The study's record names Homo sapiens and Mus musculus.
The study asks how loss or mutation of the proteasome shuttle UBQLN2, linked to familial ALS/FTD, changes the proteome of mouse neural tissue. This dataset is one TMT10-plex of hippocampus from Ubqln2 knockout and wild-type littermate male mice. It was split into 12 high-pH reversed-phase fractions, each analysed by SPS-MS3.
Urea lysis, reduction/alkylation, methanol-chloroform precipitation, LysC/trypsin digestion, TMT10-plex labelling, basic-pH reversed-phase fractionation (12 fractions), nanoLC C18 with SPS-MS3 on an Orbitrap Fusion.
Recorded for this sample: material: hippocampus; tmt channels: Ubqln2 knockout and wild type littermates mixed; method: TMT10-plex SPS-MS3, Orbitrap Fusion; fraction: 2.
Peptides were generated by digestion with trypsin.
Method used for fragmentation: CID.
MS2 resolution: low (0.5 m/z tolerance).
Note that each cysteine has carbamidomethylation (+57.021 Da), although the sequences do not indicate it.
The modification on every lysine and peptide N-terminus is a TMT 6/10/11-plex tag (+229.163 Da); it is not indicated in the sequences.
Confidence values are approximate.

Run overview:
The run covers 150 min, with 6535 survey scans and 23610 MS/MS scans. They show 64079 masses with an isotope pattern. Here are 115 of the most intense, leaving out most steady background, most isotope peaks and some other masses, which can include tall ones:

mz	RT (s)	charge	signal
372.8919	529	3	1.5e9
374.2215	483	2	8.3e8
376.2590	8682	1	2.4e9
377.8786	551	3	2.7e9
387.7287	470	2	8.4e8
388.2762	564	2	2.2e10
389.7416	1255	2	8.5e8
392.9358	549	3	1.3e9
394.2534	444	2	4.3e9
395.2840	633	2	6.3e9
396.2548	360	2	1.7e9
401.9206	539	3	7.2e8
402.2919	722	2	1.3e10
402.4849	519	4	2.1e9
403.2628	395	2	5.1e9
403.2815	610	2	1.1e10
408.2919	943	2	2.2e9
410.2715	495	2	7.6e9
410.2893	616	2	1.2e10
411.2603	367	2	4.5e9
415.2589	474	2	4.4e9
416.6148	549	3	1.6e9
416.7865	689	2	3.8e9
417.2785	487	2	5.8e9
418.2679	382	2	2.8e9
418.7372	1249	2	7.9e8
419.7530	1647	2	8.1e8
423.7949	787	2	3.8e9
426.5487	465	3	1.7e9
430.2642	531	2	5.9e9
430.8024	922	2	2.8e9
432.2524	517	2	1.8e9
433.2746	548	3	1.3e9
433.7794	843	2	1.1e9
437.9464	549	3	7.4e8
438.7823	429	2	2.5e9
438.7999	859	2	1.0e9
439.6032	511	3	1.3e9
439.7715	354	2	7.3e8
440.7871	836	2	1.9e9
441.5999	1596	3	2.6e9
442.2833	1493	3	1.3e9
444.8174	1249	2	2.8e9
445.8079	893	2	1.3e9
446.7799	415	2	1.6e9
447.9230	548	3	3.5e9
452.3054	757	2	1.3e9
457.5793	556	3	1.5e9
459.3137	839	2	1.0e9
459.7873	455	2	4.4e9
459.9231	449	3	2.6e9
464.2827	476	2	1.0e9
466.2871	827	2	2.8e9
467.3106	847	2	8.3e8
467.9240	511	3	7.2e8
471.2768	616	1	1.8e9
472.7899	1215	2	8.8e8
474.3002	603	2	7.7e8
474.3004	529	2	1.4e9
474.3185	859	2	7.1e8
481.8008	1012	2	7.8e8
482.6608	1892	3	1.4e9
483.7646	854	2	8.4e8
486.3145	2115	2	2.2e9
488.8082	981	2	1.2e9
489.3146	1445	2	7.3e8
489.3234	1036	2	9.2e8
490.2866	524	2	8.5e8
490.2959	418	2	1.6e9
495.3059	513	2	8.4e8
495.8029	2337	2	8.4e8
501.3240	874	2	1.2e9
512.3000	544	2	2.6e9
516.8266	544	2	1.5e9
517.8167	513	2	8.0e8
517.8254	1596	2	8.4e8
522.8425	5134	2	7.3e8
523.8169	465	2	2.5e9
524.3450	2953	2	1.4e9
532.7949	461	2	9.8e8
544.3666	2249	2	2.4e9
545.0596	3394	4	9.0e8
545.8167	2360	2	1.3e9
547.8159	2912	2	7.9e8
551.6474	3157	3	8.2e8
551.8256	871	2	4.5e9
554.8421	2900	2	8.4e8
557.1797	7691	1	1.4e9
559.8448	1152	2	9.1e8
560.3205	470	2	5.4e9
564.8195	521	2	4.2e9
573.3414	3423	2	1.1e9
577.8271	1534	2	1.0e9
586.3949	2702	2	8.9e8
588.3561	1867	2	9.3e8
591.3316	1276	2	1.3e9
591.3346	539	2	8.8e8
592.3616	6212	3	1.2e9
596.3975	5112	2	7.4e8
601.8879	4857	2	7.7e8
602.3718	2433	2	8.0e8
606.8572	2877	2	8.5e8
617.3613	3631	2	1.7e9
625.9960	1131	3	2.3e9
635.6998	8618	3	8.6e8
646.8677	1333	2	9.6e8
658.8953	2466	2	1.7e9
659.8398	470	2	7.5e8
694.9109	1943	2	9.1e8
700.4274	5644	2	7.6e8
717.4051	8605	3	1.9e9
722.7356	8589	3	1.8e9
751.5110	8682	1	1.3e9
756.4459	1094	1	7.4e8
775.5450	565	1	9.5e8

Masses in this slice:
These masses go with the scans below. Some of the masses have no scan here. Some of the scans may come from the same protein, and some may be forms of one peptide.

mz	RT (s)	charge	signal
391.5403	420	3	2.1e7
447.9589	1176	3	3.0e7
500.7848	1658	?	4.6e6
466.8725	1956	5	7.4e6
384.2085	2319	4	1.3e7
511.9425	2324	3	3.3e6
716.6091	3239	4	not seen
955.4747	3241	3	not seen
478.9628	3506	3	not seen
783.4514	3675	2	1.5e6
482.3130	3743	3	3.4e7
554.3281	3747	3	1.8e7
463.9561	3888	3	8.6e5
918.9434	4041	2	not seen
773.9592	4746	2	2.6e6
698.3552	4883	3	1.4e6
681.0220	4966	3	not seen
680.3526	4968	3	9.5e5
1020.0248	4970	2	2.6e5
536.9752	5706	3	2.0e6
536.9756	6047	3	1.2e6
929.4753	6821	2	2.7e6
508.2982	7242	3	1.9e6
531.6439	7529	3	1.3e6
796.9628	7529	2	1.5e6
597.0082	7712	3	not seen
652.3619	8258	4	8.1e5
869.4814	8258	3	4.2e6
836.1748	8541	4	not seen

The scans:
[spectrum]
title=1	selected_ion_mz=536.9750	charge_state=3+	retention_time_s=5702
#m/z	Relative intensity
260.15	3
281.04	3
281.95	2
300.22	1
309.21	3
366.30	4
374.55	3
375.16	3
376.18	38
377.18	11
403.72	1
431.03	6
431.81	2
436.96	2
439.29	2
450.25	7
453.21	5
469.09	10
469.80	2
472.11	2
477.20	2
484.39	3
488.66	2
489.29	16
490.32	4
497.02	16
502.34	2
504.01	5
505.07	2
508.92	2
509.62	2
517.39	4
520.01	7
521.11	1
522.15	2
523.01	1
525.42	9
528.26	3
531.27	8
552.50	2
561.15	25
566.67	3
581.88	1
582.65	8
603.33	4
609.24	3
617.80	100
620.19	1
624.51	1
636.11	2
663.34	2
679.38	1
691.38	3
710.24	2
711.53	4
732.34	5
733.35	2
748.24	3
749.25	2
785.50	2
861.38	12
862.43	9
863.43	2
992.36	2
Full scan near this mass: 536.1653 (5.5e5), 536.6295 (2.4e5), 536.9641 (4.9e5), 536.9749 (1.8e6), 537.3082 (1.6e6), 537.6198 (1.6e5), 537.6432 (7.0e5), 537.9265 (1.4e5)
Fragment annotation:
ion	m/z
y1	376.18
y2	489.29
y3^2+	309.21
b4	732.34
b5	861.38
b6^2+	497.02
b7^2+	561.15
b8^2+	617.80
y2 isotope	490.32
b4 isotope	733.35
Call: M[Oxidation]EILEMQLK (prob. 0.99)

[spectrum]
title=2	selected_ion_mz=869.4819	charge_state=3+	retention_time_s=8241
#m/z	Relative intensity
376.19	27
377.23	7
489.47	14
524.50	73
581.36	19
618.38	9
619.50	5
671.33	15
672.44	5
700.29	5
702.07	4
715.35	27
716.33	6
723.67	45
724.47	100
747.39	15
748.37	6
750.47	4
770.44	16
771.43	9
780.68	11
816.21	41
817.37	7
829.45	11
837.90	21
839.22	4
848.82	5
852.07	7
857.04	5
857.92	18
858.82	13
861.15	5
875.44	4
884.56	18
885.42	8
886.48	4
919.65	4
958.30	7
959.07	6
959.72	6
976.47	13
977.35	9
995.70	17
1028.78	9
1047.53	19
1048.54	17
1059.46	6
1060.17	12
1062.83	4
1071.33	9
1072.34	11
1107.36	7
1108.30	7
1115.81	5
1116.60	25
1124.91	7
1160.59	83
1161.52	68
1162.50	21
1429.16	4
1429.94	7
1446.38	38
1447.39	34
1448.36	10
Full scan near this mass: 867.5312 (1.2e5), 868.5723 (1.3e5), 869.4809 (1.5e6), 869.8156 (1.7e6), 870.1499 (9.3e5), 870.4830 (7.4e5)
Fragment annotation:
ion	m/z
y1	376.19
y3	618.38
y4	747.39
y5	875.44
y6	976.47
y10^2+	723.67
y11^2+	780.68
b4	671.33
b5	770.44
b6	884.56
b7	1047.53
b7^2+	524.50
b8	1160.59
b11^2+	750.47
b12^2+	816.21
b16^2+	1059.46
y10-NH3^2+ or y10-H2O^2+	715.35
b13-H2O^2+ or b13-NH3^2+	857.92
y1 isotope	377.23
b4 isotope	672.44
y4 isotope	748.37
b5 isotope	771.43
b6 isotope	885.42
y6 isotope	977.35
b8 isotope	1161.52
Call: TNLIVNYLPQNMTQEELK (prob. 0.99)

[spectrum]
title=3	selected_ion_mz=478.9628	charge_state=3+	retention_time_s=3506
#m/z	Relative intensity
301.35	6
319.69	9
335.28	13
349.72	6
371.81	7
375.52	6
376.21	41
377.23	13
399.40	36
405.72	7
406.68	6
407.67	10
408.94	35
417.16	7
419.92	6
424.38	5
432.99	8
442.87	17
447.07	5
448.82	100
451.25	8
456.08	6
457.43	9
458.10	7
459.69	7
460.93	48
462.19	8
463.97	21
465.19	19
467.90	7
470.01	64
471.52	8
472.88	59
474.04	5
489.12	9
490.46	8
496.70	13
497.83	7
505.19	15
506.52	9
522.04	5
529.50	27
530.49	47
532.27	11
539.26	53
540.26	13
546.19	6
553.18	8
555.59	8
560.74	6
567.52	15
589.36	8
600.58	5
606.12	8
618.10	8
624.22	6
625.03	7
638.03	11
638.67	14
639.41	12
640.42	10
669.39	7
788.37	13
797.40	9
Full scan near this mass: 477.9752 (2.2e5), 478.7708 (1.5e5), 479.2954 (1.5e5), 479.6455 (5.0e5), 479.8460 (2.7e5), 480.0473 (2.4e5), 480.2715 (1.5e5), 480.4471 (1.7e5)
Fragment annotation:
ion	m/z
y1	376.21
y2	539.26
y3^2+	319.69
y6^2+	489.12
b1	301.35
b5	669.39
b5^2+	335.28
b6	797.40
b6^2+	399.40
b7^2+	448.82
b8^2+	530.49
precursor-H2O^3+	472.88
y1 isotope	377.23
y2 isotope	540.26
Call: ATGPLQVYK (prob. 0.98)

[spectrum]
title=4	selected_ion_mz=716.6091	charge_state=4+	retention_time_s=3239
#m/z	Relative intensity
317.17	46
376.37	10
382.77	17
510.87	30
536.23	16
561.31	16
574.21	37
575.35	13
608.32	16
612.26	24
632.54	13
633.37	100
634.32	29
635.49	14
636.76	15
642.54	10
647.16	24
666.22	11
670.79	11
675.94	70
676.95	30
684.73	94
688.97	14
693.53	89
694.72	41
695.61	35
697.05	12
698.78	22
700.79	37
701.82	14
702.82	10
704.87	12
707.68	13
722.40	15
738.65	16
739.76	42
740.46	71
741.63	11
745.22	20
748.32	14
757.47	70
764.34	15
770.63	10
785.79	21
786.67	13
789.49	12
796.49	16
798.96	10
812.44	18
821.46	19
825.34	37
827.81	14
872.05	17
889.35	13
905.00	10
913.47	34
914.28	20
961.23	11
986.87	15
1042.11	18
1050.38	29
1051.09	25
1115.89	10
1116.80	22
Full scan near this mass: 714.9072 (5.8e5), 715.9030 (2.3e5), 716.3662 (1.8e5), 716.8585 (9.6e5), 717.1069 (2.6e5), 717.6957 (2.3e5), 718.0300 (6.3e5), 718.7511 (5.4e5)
Fragment annotation:
ion	m/z
y1	376.37
y2	536.23
y3	633.37
y3^2+	317.17
y4	764.34
y4^2+	382.77
y8^2+	510.87
y9^2+	561.31
y12^2+	675.94
y14^2+	739.76
y15^2+	796.49
y16^2+	825.34
y18^2+	889.35
y20^2+	961.23
b4	574.21
b14^2+	636.76
b15^2+	693.53
b17^2+	757.47
b19^2+	821.46
b20^2+	872.05
b23^2+	986.87
b21-H2O^2+	913.47
b4 isotope	575.35
y3 isotope	634.32
Call: AGSEPGAGSGSGAGIGAGATTGAGAMPCK (prob. 0.99)

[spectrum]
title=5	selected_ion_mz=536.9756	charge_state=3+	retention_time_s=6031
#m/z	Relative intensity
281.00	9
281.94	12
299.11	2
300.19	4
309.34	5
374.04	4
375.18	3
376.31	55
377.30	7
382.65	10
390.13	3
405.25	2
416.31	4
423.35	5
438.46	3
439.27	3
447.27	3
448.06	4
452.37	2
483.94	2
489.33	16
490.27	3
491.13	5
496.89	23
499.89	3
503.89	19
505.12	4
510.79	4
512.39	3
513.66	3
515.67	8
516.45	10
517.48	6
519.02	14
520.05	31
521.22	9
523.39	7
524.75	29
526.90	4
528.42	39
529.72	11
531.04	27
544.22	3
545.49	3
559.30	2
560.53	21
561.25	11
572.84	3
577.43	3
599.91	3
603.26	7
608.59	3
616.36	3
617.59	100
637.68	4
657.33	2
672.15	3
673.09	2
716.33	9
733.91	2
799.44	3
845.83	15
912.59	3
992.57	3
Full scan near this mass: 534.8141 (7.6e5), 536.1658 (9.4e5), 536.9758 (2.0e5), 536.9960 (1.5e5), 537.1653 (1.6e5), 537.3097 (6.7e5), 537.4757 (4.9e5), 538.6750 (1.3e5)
Same precursor as scan 1, but 5 min later. A modification may sit on another residue here, which would move the fragments between the two sites. Recurring here: that scan's b6^2+, b7^2+, y1 and y2.
Fragment annotation:
ion	m/z
y1	376.31
y2	489.33
y4^2+	382.65
y5^2+	447.27
y6^2+	503.89
y7^2+	560.53
b3	603.26
b4	716.33
b6	992.57
b6^2+	496.89
b7^2+	561.25
b8^2+ or y3	617.59
precursor-H2O^3+	531.04
y1 isotope	377.30
Call: MEILEM[Oxidation]QLK (prob. 0.99)

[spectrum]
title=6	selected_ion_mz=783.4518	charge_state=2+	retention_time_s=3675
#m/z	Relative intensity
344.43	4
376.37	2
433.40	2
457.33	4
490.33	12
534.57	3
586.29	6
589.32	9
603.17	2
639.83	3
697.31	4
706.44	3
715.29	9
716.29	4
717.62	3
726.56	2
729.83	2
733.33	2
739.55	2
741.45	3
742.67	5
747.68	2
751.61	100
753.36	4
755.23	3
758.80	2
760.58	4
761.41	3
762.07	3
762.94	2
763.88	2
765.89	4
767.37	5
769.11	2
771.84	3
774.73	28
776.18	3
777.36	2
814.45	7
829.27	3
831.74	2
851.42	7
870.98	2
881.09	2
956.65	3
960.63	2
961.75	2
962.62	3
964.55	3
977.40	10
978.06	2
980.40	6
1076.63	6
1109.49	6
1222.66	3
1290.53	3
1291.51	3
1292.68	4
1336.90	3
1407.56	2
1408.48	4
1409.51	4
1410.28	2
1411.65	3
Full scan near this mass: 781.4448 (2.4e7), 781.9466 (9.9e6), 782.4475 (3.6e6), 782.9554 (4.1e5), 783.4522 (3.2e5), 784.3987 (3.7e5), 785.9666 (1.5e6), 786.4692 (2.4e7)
Fragment annotation:
ion	m/z
y1	376.37
y3	490.33
y4	589.32
y6	851.42
y7	980.40
y8	1109.49
y9	1222.66
b2	457.33
b3	586.29
b4	715.29
b5	814.45
b6	977.40
b7	1076.63
y7-H2O	962.62
b4-H2O	697.31
precursor-H2O^2+	774.73
b4 isotope	716.29
Call: NIEEVYVGGK (prob. 0.99)

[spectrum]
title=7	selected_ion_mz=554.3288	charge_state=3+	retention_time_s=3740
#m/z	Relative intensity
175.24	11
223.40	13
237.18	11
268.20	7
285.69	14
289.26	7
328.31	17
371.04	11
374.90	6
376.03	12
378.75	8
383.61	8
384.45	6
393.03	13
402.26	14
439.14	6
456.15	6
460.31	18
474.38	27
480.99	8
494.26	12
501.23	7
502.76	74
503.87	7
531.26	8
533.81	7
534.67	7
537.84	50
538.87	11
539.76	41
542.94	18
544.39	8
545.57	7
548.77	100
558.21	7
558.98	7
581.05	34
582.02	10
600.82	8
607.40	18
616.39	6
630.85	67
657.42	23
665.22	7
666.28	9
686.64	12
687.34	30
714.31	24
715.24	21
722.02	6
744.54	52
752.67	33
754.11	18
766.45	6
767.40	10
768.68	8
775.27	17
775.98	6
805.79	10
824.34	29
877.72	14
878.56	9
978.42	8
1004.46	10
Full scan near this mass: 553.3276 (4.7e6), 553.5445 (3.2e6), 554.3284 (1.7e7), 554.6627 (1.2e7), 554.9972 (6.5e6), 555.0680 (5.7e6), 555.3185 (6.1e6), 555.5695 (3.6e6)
Fragment annotation:
ion	m/z
y1	175.24
y2	289.26
y3	402.26
y4	501.23
y5	558.21
y6	657.42
y7	714.31
y8^2+	439.14
y9	978.42
b2^2+	237.18
b3^2+	285.69
b5^2+	393.03
b6^2+	474.38
b7	1004.46
b7^2+	502.76
b9^2+	581.05
b10^2+	630.85
b11^2+	687.34
y9-H2O^2+	480.99
b5-H2O	766.45
b5-NH3	767.40
precursor-H2O^3+	548.77
Call: RSPLTYGVGVLNR (prob. 0.99)

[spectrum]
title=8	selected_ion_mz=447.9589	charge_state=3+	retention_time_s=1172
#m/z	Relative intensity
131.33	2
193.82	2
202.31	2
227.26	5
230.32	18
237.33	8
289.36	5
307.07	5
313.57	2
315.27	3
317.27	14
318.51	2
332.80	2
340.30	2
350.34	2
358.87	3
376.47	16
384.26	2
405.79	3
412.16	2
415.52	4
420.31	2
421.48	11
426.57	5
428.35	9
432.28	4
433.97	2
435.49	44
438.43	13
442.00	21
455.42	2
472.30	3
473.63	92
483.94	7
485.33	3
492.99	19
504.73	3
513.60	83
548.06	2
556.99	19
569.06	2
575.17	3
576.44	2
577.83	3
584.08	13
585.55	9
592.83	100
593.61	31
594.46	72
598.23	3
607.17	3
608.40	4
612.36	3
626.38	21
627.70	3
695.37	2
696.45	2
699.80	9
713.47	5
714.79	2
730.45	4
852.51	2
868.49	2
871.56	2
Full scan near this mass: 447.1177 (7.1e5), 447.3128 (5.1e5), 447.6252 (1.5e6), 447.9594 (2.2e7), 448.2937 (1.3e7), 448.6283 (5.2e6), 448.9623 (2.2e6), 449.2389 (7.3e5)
Fragment annotation:
ion	m/z
y1	376.47
y2	473.63
y2^2+	237.33
y4^2+	358.87
y5^2+	415.52
y7^2+	513.60
b1	317.27
b4	626.38
b5	713.47
b6^2+	435.49
b7^2+	483.94
y2-H2O	455.42
a1	289.36
Call: SPVISRPK (prob. 0.99)

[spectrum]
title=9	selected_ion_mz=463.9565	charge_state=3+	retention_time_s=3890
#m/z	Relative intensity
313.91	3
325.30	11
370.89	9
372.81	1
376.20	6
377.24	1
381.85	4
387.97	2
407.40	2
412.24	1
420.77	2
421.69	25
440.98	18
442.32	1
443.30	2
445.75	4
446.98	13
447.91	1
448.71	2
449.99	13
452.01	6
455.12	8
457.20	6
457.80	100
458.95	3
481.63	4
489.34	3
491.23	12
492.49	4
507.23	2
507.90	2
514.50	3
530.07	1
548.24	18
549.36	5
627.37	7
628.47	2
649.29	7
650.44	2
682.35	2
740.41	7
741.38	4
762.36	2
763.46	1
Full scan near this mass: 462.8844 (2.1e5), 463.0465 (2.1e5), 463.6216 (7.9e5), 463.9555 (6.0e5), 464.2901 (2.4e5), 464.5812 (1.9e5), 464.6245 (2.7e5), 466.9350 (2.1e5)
Fragment annotation:
ion	m/z
y1	376.20
y2	491.23
y3	548.24
y4	649.29
y4^2+	325.30
y5	762.36
y5^2+	381.85
b4	627.37
b5	740.41
b5^2+	370.89
b6^2+	421.69
b7^2+	449.99
b8^2+	507.23
b7-H2O^2+	440.98
precursor-H2O^3+	457.80
y1 isotope	377.24
y3 isotope	549.36
b4 isotope	628.47
y4 isotope	650.44
b5 isotope	741.38
Call: GNLLLTGDK isolated at M+1 (prob. 0.85) or IWVLTGDK (prob. 0.15)

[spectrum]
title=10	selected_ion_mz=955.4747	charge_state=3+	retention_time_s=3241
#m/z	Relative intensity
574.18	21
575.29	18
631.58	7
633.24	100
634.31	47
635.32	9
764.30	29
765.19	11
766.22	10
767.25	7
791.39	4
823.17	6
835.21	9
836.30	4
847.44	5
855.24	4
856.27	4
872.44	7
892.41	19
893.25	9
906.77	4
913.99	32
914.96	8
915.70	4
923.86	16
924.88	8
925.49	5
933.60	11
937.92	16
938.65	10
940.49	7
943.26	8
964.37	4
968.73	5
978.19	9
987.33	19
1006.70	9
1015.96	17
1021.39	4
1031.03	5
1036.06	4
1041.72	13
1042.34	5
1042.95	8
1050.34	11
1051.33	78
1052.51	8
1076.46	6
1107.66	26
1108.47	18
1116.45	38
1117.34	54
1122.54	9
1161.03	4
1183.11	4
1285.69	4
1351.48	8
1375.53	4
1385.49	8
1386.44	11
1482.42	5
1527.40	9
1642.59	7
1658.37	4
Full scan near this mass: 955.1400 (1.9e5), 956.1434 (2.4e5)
Fragment annotation:
ion	m/z
y3	633.24
y4	764.30
y5	835.21
y6	892.41
b4	574.18
b8	856.27
b9	943.26
b15	1385.49
b25^2+	1050.34
b26^2+	1116.45
b9-H2O	925.49
y3 isotope	634.31
y4 isotope	765.19
y5 isotope	836.30
y6 isotope	893.25
Call: AGSEPGAGSGSGAGIGAGATTGAGAMPCK isolated at M+1 (prob. 0.90)

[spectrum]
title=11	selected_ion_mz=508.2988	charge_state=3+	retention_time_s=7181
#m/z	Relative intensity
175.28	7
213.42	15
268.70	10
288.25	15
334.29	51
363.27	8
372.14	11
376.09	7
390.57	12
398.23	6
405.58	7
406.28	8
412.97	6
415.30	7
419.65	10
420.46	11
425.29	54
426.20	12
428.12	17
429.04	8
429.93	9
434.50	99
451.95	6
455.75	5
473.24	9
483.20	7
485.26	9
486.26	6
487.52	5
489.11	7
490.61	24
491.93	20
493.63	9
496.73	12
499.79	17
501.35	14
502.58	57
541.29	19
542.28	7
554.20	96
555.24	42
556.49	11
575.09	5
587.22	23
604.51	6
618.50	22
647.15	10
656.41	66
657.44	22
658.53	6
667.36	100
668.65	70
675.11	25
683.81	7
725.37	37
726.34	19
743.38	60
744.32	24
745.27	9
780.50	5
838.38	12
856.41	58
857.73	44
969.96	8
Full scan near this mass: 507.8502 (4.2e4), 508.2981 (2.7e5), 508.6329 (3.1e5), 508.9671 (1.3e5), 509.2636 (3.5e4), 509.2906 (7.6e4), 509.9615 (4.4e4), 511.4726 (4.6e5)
Fragment annotation:
ion	m/z
y1	175.28
y2	288.25
y3	425.29
y4	554.20
y5	667.36
y5^2+	334.29
y6	780.50
y6^2+	390.57
y7^2+	434.50
y8^2+	491.93
b2	428.12
b3	541.29
b4	656.41
b5	743.38
b5^2+	372.14
b6	856.41
b7^2+	485.26
b9^2+	618.50
b10^2+	675.11
b5-H2O^2+	363.27
precursor-H2O^3+	502.58
y3 isotope	426.20
b3 isotope	542.28
y4 isotope	555.24
b4 isotope	657.44
b5 isotope	744.32
Call: PTIDSIIEHLR (prob. 0.99)

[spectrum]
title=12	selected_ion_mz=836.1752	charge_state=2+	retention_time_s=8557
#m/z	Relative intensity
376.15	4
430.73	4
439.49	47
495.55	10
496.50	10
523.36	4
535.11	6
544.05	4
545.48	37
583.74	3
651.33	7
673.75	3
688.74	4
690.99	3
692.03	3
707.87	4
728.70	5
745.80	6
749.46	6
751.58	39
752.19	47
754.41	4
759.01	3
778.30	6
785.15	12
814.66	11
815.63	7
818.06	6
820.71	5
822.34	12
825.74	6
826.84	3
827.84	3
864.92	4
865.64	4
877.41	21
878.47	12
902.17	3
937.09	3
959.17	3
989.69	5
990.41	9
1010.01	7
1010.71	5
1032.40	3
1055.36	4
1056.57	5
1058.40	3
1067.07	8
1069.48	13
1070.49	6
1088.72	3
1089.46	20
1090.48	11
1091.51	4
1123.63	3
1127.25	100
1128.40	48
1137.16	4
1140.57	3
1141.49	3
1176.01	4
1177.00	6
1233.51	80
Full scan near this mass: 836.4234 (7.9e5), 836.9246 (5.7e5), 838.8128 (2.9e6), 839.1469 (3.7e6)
Fragment annotation: no ion series assigned
Call: no peptide assigned

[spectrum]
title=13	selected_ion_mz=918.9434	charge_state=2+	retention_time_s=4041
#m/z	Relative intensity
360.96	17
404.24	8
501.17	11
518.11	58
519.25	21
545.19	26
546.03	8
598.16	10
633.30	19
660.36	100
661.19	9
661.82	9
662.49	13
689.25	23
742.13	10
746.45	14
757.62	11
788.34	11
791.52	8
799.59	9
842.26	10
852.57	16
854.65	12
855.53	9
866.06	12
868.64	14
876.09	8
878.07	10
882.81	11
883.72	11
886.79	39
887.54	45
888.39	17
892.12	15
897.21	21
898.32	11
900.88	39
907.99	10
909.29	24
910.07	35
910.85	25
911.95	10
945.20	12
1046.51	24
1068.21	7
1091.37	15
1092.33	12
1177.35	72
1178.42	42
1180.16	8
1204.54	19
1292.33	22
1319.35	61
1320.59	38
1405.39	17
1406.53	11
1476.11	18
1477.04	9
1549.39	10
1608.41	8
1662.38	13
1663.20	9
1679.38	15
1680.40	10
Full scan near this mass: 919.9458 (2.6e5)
Fragment annotation:
ion	m/z
y4	518.11
y5	633.30
y6	746.45
y9	1046.51
y10	1177.35
y11	1292.33
y12	1405.39
b1	360.96
b3	545.19
b4	660.36
b5	791.52
b8	1091.37
b9	1204.54
b10	1319.35
y4-NH3	501.17
b7-NH3	945.20
a2	404.24
precursor-H2O^2+	910.07
y4 isotope	519.25
b3 isotope	546.03
b4 isotope	661.19
b8 isotope	1092.33
y10 isotope	1178.42
y12 isotope	1406.53
Call: MALDMGNEIDTQNR (prob. 0.99)

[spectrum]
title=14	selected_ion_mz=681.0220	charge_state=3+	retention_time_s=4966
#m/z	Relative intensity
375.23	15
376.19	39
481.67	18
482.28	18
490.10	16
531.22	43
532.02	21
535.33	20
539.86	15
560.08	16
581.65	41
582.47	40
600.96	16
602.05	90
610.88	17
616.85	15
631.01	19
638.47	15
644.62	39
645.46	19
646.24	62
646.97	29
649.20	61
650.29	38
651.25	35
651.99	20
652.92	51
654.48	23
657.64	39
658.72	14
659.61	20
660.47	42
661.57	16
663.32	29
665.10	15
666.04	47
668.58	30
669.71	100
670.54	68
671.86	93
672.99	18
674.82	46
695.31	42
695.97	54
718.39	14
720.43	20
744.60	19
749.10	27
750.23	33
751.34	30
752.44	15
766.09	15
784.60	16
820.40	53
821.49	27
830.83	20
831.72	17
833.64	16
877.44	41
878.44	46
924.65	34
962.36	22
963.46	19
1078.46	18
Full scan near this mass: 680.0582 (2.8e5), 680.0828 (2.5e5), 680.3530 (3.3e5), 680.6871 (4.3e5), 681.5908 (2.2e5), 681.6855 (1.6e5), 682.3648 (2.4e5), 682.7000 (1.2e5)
Fragment annotation:
ion	m/z
y3	375.23
y4	535.33
y7	820.40
y8	877.44
b4	750.23
b6	962.36
b8^2+	581.65
b10^2+	646.24
b11^2+	695.31
y9^2+ or b2-NH3	490.10
y7 isotope	821.49
Call: YNENLVVTGAVDCSLR isolated at M+2 (prob. 0.65) or YNEN[Deamidated]LVVTGAVDCSLR isolated at M+1 (prob. 0.10) or YN[Deamidated]ENLVVTGAVDCSLR isolated at M+1 (prob. 0.10)

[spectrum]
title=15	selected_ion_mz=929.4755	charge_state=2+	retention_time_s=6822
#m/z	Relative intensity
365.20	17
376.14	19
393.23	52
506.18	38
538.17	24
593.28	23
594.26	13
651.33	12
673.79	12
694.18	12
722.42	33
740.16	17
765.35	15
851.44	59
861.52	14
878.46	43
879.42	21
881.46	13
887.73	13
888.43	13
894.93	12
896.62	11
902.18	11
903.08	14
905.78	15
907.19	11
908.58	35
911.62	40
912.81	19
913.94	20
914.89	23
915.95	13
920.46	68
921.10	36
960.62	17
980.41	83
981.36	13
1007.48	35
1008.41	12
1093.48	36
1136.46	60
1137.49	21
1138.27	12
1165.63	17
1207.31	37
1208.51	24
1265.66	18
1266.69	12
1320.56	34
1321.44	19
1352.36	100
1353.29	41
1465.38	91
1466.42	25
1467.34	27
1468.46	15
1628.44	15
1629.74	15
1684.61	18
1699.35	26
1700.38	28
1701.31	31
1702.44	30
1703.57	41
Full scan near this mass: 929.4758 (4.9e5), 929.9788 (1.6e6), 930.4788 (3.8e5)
Fragment annotation:
ion	m/z
y4	538.17
y5	651.33
y6	765.35
y7	878.46
y8	1007.48
y9	1136.46
y10	1265.66
y11	1352.36
y12	1465.38
b1	393.23
b2	506.18
b3	593.28
b4	722.42
b5	851.44
b6	980.41
b7	1093.48
b8	1207.31
b9	1320.56
a1	365.20
a4	694.18
precursor-H2O^2+	920.46
y7 isotope	879.42
b6 isotope	981.36
y8 isotope	1008.41
y9 isotope	1137.49
y10 isotope	1266.69
b9 isotope	1321.44
y11 isotope	1353.29
y12 isotope	1466.42
Call: YLSEEELNIFSER (prob. 0.99)

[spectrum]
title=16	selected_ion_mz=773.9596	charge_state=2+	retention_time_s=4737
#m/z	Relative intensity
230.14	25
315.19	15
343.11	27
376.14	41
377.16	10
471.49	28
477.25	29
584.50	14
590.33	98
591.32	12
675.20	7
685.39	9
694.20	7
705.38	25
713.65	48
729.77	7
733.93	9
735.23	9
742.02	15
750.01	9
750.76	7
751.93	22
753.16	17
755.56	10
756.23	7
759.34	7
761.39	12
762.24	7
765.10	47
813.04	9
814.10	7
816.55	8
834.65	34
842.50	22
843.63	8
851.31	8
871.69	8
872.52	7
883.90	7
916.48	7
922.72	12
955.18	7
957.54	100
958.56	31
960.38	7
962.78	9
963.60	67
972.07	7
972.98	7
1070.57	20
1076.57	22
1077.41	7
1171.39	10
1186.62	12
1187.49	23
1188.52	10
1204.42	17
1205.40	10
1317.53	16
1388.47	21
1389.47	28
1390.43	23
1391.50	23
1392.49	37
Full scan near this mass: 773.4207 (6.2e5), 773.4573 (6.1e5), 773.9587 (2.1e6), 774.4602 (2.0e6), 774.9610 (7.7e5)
Fragment annotation:
ion	m/z
y1	376.14
y2	477.25
y3	590.33
y4	705.38
y5	834.65
y6	963.60
y7	1076.57
y8	1204.42
b1	343.11
b2	471.49
b3	584.50
b4	713.65
b5	842.50
b6	957.54
b7	1070.57
b8	1171.39
y5-H2O	816.55
y8-H2O	1186.62
a1	315.19
a4	685.39
precursor-H2O^2+	765.10
y1 isotope	377.16
y3 isotope	591.32
b5 isotope	843.63
b6 isotope	958.56
y7 isotope	1077.41
y8 isotope	1205.40
Call: IQLEEDITK (prob. 0.99)

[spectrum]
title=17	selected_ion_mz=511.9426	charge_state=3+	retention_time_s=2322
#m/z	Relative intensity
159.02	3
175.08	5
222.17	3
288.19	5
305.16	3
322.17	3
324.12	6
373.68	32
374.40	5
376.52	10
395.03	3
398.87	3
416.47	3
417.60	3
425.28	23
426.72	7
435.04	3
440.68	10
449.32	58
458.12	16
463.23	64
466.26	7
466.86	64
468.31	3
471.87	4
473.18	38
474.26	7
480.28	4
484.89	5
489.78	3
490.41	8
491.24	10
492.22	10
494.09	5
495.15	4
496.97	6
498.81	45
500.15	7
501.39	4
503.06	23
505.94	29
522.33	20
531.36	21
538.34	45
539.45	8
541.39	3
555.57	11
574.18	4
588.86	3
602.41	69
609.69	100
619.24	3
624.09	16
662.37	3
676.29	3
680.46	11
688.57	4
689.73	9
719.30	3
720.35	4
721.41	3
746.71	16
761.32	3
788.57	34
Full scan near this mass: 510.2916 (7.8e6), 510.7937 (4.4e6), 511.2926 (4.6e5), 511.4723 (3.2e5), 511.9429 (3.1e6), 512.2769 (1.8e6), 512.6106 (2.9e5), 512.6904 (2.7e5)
Fragment annotation:
ion	m/z
y1	175.08
y2	288.19
y3	425.28
y4	538.34
y5	609.69
y6	746.71
y6^2+	373.68
y7^2+	466.86
y8^2+	531.36
y9^2+	588.86
b2	473.18
b3	602.41
b4	788.57
b5^2+	463.23
b6^2+	498.81
b7^2+	555.57
b8^2+	624.09
b9^2+	680.46
y8-H2O^2+	522.33
b2 isotope	474.26
y4 isotope	539.45
Call: QDEWHALHLR (prob. 0.99)

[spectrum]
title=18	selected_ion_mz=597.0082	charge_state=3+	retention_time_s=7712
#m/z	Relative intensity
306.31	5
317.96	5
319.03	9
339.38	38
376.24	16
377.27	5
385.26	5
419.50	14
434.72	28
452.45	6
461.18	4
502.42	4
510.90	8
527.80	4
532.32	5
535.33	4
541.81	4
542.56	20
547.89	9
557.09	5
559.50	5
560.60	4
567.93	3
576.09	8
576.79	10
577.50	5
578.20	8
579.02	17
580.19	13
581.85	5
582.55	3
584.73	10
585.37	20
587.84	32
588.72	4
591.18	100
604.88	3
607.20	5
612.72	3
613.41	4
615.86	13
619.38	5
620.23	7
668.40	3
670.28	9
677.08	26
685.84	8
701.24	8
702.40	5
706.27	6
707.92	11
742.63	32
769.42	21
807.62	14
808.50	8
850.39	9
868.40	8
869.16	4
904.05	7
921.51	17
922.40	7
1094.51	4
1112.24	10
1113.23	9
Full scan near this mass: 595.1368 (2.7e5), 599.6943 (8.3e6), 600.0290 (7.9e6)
Fragment annotation:
ion	m/z
y2	306.31
y3	419.50
y4	532.32
y5	619.38
y7	807.62
y8	921.51
y9^2+	510.90
y11^2+	615.86
b3	559.50
b5	769.42
b8^2+	542.56
b11^2+	685.84
b12^2+	742.63
b11-H2O^2+	677.08
precursor-H2O^3+	591.18
y7 isotope	808.50
y8 isotope	922.40
Call: TLDPLVNTSSLIMR (prob. 0.99)

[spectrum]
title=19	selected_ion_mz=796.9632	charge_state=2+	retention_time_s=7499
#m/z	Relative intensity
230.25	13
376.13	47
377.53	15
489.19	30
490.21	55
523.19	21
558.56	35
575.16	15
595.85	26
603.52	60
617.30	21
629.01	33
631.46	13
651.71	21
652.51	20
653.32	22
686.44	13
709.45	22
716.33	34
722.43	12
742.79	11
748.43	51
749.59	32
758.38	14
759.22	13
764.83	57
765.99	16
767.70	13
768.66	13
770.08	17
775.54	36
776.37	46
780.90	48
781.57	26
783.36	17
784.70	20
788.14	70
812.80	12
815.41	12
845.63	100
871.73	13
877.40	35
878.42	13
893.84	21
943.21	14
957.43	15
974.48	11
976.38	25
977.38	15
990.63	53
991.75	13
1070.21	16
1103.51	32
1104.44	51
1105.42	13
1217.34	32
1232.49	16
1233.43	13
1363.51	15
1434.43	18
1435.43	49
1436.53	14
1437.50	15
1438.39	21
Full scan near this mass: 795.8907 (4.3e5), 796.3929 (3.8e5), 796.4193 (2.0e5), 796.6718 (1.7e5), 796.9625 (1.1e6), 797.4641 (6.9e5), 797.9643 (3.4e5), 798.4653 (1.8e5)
Against scan 1, the neutral mass is about 15.99 Da lighter. Recurring here: that scan's y1 and y2. Shifted by that mass: scan 1's b4 to 716.33.
Fragment annotation:
ion	m/z
y1	376.13
y2	489.19
y3	617.30
y4	748.43
y5	877.40
y6	990.63
y7	1103.51
y8	1232.49
b2	490.21
b4	716.33
b6	976.38
b7	1104.44
b8	1217.34
a3	575.16
precursor-H2O^2+	788.14
y5 isotope	878.42
b6 isotope	977.38
y6 isotope	991.75
b7 isotope	1105.42
y8 isotope	1233.43
Call: MEILEMQLK (prob. 0.99)

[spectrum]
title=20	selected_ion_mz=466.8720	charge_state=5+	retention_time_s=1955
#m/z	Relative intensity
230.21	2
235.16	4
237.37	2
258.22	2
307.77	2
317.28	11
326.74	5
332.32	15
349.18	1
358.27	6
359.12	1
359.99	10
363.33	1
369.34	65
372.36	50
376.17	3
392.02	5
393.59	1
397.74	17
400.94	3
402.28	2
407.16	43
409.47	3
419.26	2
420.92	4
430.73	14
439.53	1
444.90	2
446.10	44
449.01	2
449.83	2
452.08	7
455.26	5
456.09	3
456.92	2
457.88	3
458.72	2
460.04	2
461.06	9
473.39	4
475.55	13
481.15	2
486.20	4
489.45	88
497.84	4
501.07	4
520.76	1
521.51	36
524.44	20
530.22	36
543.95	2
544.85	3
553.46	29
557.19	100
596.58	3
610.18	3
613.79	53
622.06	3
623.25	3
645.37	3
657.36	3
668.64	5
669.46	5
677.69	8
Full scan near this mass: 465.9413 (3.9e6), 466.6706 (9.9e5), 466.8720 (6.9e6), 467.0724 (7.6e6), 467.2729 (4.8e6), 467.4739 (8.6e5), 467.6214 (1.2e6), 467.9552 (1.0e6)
Fragment annotation:
ion	m/z
y2	473.39
y4	657.36
y7^2+	521.51
y8^2+	557.19
y9^2+	613.79
y12^3+	530.22
b4^2+	372.36
b6^2+	489.45
b7^2+	553.46
b9^3+	430.73
b8^3+ or y5^2+	407.16
Call: ERVEPHQLAIDRPSPK (prob. 0.99)

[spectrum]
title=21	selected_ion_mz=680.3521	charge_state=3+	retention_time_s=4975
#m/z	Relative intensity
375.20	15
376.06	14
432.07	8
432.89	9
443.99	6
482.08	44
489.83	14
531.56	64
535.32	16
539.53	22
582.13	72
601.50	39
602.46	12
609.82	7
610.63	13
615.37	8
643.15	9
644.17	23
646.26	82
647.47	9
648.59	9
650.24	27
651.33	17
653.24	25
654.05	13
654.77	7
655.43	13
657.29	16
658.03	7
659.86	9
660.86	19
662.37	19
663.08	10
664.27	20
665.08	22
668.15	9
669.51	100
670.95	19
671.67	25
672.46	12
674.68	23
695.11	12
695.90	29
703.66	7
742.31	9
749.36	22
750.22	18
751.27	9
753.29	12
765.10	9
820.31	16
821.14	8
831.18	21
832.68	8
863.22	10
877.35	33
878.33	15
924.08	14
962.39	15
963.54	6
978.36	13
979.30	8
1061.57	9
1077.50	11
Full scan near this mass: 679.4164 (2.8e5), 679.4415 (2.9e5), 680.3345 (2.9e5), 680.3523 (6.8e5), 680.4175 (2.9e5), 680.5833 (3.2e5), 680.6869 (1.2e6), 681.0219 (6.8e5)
Fragment annotation:
ion	m/z
y3	375.20
y4	535.32
y5	650.24
y6	749.36
y7	820.31
y8	877.35
y9	978.36
y9^2+	489.83
y10	1077.50
y10^2+	539.53
b6	962.39
b7	1061.57
b8^2+	582.13
b10^2+	646.26
b9-H2O^2+	601.50
b15-H2O^2+	924.08
y7 isotope	821.14
y8 isotope	878.33
b6 isotope	963.54
y9 isotope	979.30
Call: YNENLVVTGAVDCSLR (prob. 0.99)

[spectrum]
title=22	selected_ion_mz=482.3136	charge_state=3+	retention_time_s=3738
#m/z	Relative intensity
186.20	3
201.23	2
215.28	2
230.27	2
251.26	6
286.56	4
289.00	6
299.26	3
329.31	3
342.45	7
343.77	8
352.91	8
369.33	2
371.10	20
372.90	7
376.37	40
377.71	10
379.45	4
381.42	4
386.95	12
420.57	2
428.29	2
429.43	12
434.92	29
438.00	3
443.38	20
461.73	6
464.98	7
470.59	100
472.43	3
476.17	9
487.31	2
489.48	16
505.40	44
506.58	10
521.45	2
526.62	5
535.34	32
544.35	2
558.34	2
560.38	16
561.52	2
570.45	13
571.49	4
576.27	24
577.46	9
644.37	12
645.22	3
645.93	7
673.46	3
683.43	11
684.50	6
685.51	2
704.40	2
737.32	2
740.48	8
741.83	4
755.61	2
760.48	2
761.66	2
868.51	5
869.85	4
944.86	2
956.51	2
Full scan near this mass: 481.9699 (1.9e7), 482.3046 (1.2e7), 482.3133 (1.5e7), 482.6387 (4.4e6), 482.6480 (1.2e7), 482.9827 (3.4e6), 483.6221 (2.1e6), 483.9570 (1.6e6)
Fragment annotation:
ion	m/z
y1	376.37
y2	489.48
y3	560.38
y4	673.46
y7	944.86
b5^2+	386.95
b6^2+	443.38
b7	956.51
b8^2+	535.34
y2-NH3	472.43
b5-H2O^2+	377.71
a3	544.35
y3 isotope	561.52
Call: RDAISLAIK (prob. 0.60) or VRLSSPSIK (prob. 0.40)

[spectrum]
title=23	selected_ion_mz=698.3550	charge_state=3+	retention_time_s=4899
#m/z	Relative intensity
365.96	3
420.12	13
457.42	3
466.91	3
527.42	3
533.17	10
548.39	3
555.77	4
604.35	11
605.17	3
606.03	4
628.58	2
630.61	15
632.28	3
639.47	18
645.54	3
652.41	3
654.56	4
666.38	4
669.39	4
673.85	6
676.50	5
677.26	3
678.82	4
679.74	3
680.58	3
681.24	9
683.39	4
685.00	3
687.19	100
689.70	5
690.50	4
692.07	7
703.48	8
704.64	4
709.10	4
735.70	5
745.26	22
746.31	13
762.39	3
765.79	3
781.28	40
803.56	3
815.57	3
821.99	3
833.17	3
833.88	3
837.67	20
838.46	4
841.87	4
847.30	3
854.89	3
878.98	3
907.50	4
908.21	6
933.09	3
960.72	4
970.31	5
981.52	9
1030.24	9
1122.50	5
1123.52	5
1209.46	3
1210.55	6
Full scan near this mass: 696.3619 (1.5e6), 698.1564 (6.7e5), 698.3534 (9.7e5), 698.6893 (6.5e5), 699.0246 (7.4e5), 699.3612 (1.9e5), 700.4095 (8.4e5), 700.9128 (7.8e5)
Fragment annotation:
ion	m/z
y3	420.12
y4	533.17
y5	604.35
y6	703.48
b4	632.28
b10^2+	639.47
b12^2+	745.26
b13^2+	781.28
b14^2+	837.67
b10-H2O^2+ or y11^2+	630.61
y5 isotope	605.17
y6 isotope	704.64
Call: NNSSSNVEDTIVALNMR (prob. 0.90)

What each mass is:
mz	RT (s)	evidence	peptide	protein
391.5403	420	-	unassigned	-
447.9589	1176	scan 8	SPVISRPK	Enah
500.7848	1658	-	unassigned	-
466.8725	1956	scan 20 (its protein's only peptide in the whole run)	ERVEPHQLAIDRPSPK	Atat1 (rests on one peptide)
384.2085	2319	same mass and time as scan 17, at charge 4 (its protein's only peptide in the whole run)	QDEWHALHLR	TMEM178B (rests on one peptide)
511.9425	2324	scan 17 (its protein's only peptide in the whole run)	QDEWHALHLR	TMEM178B (rests on one peptide)
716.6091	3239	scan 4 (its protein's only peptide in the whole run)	AGSEPGAGSGSGAGIGAGATTGAGAMPCK	Dusp7 (rests on one peptide)
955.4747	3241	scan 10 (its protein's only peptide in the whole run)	AGSEPGAGSGSGAGIGAGATTGAGAMPCK isolated at M+1	Dusp7 (rests on one peptide)
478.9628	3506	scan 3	ATGPLQVYK	Pex7
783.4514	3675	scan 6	NIEEVYVGGK	Gda
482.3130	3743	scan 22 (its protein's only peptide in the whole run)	RDAISLAIK (uncertain)	Apba1, if the peptide is right (rests on one peptide)
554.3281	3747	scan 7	RSPLTYGVGVLNR	Hspa12a (or a close relative)
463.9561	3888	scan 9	GNLLLTGDK isolated at M+1	Ubr4
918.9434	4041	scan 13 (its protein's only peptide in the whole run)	MALDMGNEIDTQNR	Snap25 (rests on one peptide)
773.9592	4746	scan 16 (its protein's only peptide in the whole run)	IQLEEDITK	Krt222 (or a close relative) (rests on one peptide)
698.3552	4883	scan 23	NNSSSNVEDTIVALNMR	Nup98
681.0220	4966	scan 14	YNENLVVTGAVDCSLR isolated at M+2 (uncertain)	Pex7
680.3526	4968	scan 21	YNENLVVTGAVDCSLR	Pex7
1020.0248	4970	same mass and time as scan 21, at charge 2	YNENLVVTGAVDCSLR	Pex7
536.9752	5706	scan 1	M[Oxidation]EILEMQLK	Tpm4
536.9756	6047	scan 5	MEILEM[Oxidation]QLK	Tpm4
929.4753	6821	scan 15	YLSEEELNIFSER	Gda
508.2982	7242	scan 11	PTIDSIIEHLR	Hspa12a
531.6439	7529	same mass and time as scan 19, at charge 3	MEILEMQLK	Tpm4
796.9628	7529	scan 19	MEILEMQLK	Tpm4
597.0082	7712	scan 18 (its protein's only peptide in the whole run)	TLDPLVNTSSLIMR	Agtpbp1 (rests on one peptide)
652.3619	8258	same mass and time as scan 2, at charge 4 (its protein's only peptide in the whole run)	TNLIVNYLPQNMTQEELK	Elavl2 (rests on one peptide)
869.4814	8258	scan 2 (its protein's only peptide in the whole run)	TNLIVNYLPQNMTQEELK	Elavl2 (rests on one peptide)
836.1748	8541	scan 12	unassigned	-

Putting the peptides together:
- Scans 3, 14 and 21: 2 peptides of Peroxisomal targeting signal 2 receptor (Pex7, P97865). These scans cover residues 95-103 and 204-219 of its 318 residues.
- Scans 6 and 15: 2 peptides of Guanine deaminase (Gda, Q9R111). These scans cover residues 282-294 and 436-445 of its 454 residues.
- Scans 7 and 11: 2 peptides of Heat shock 70 kDa protein 12A (Hspa12a, Q8K0U4). These scans cover residues 454-464 and 532-544 of its 675 residues. 1 of the peptides could also come from a close relative.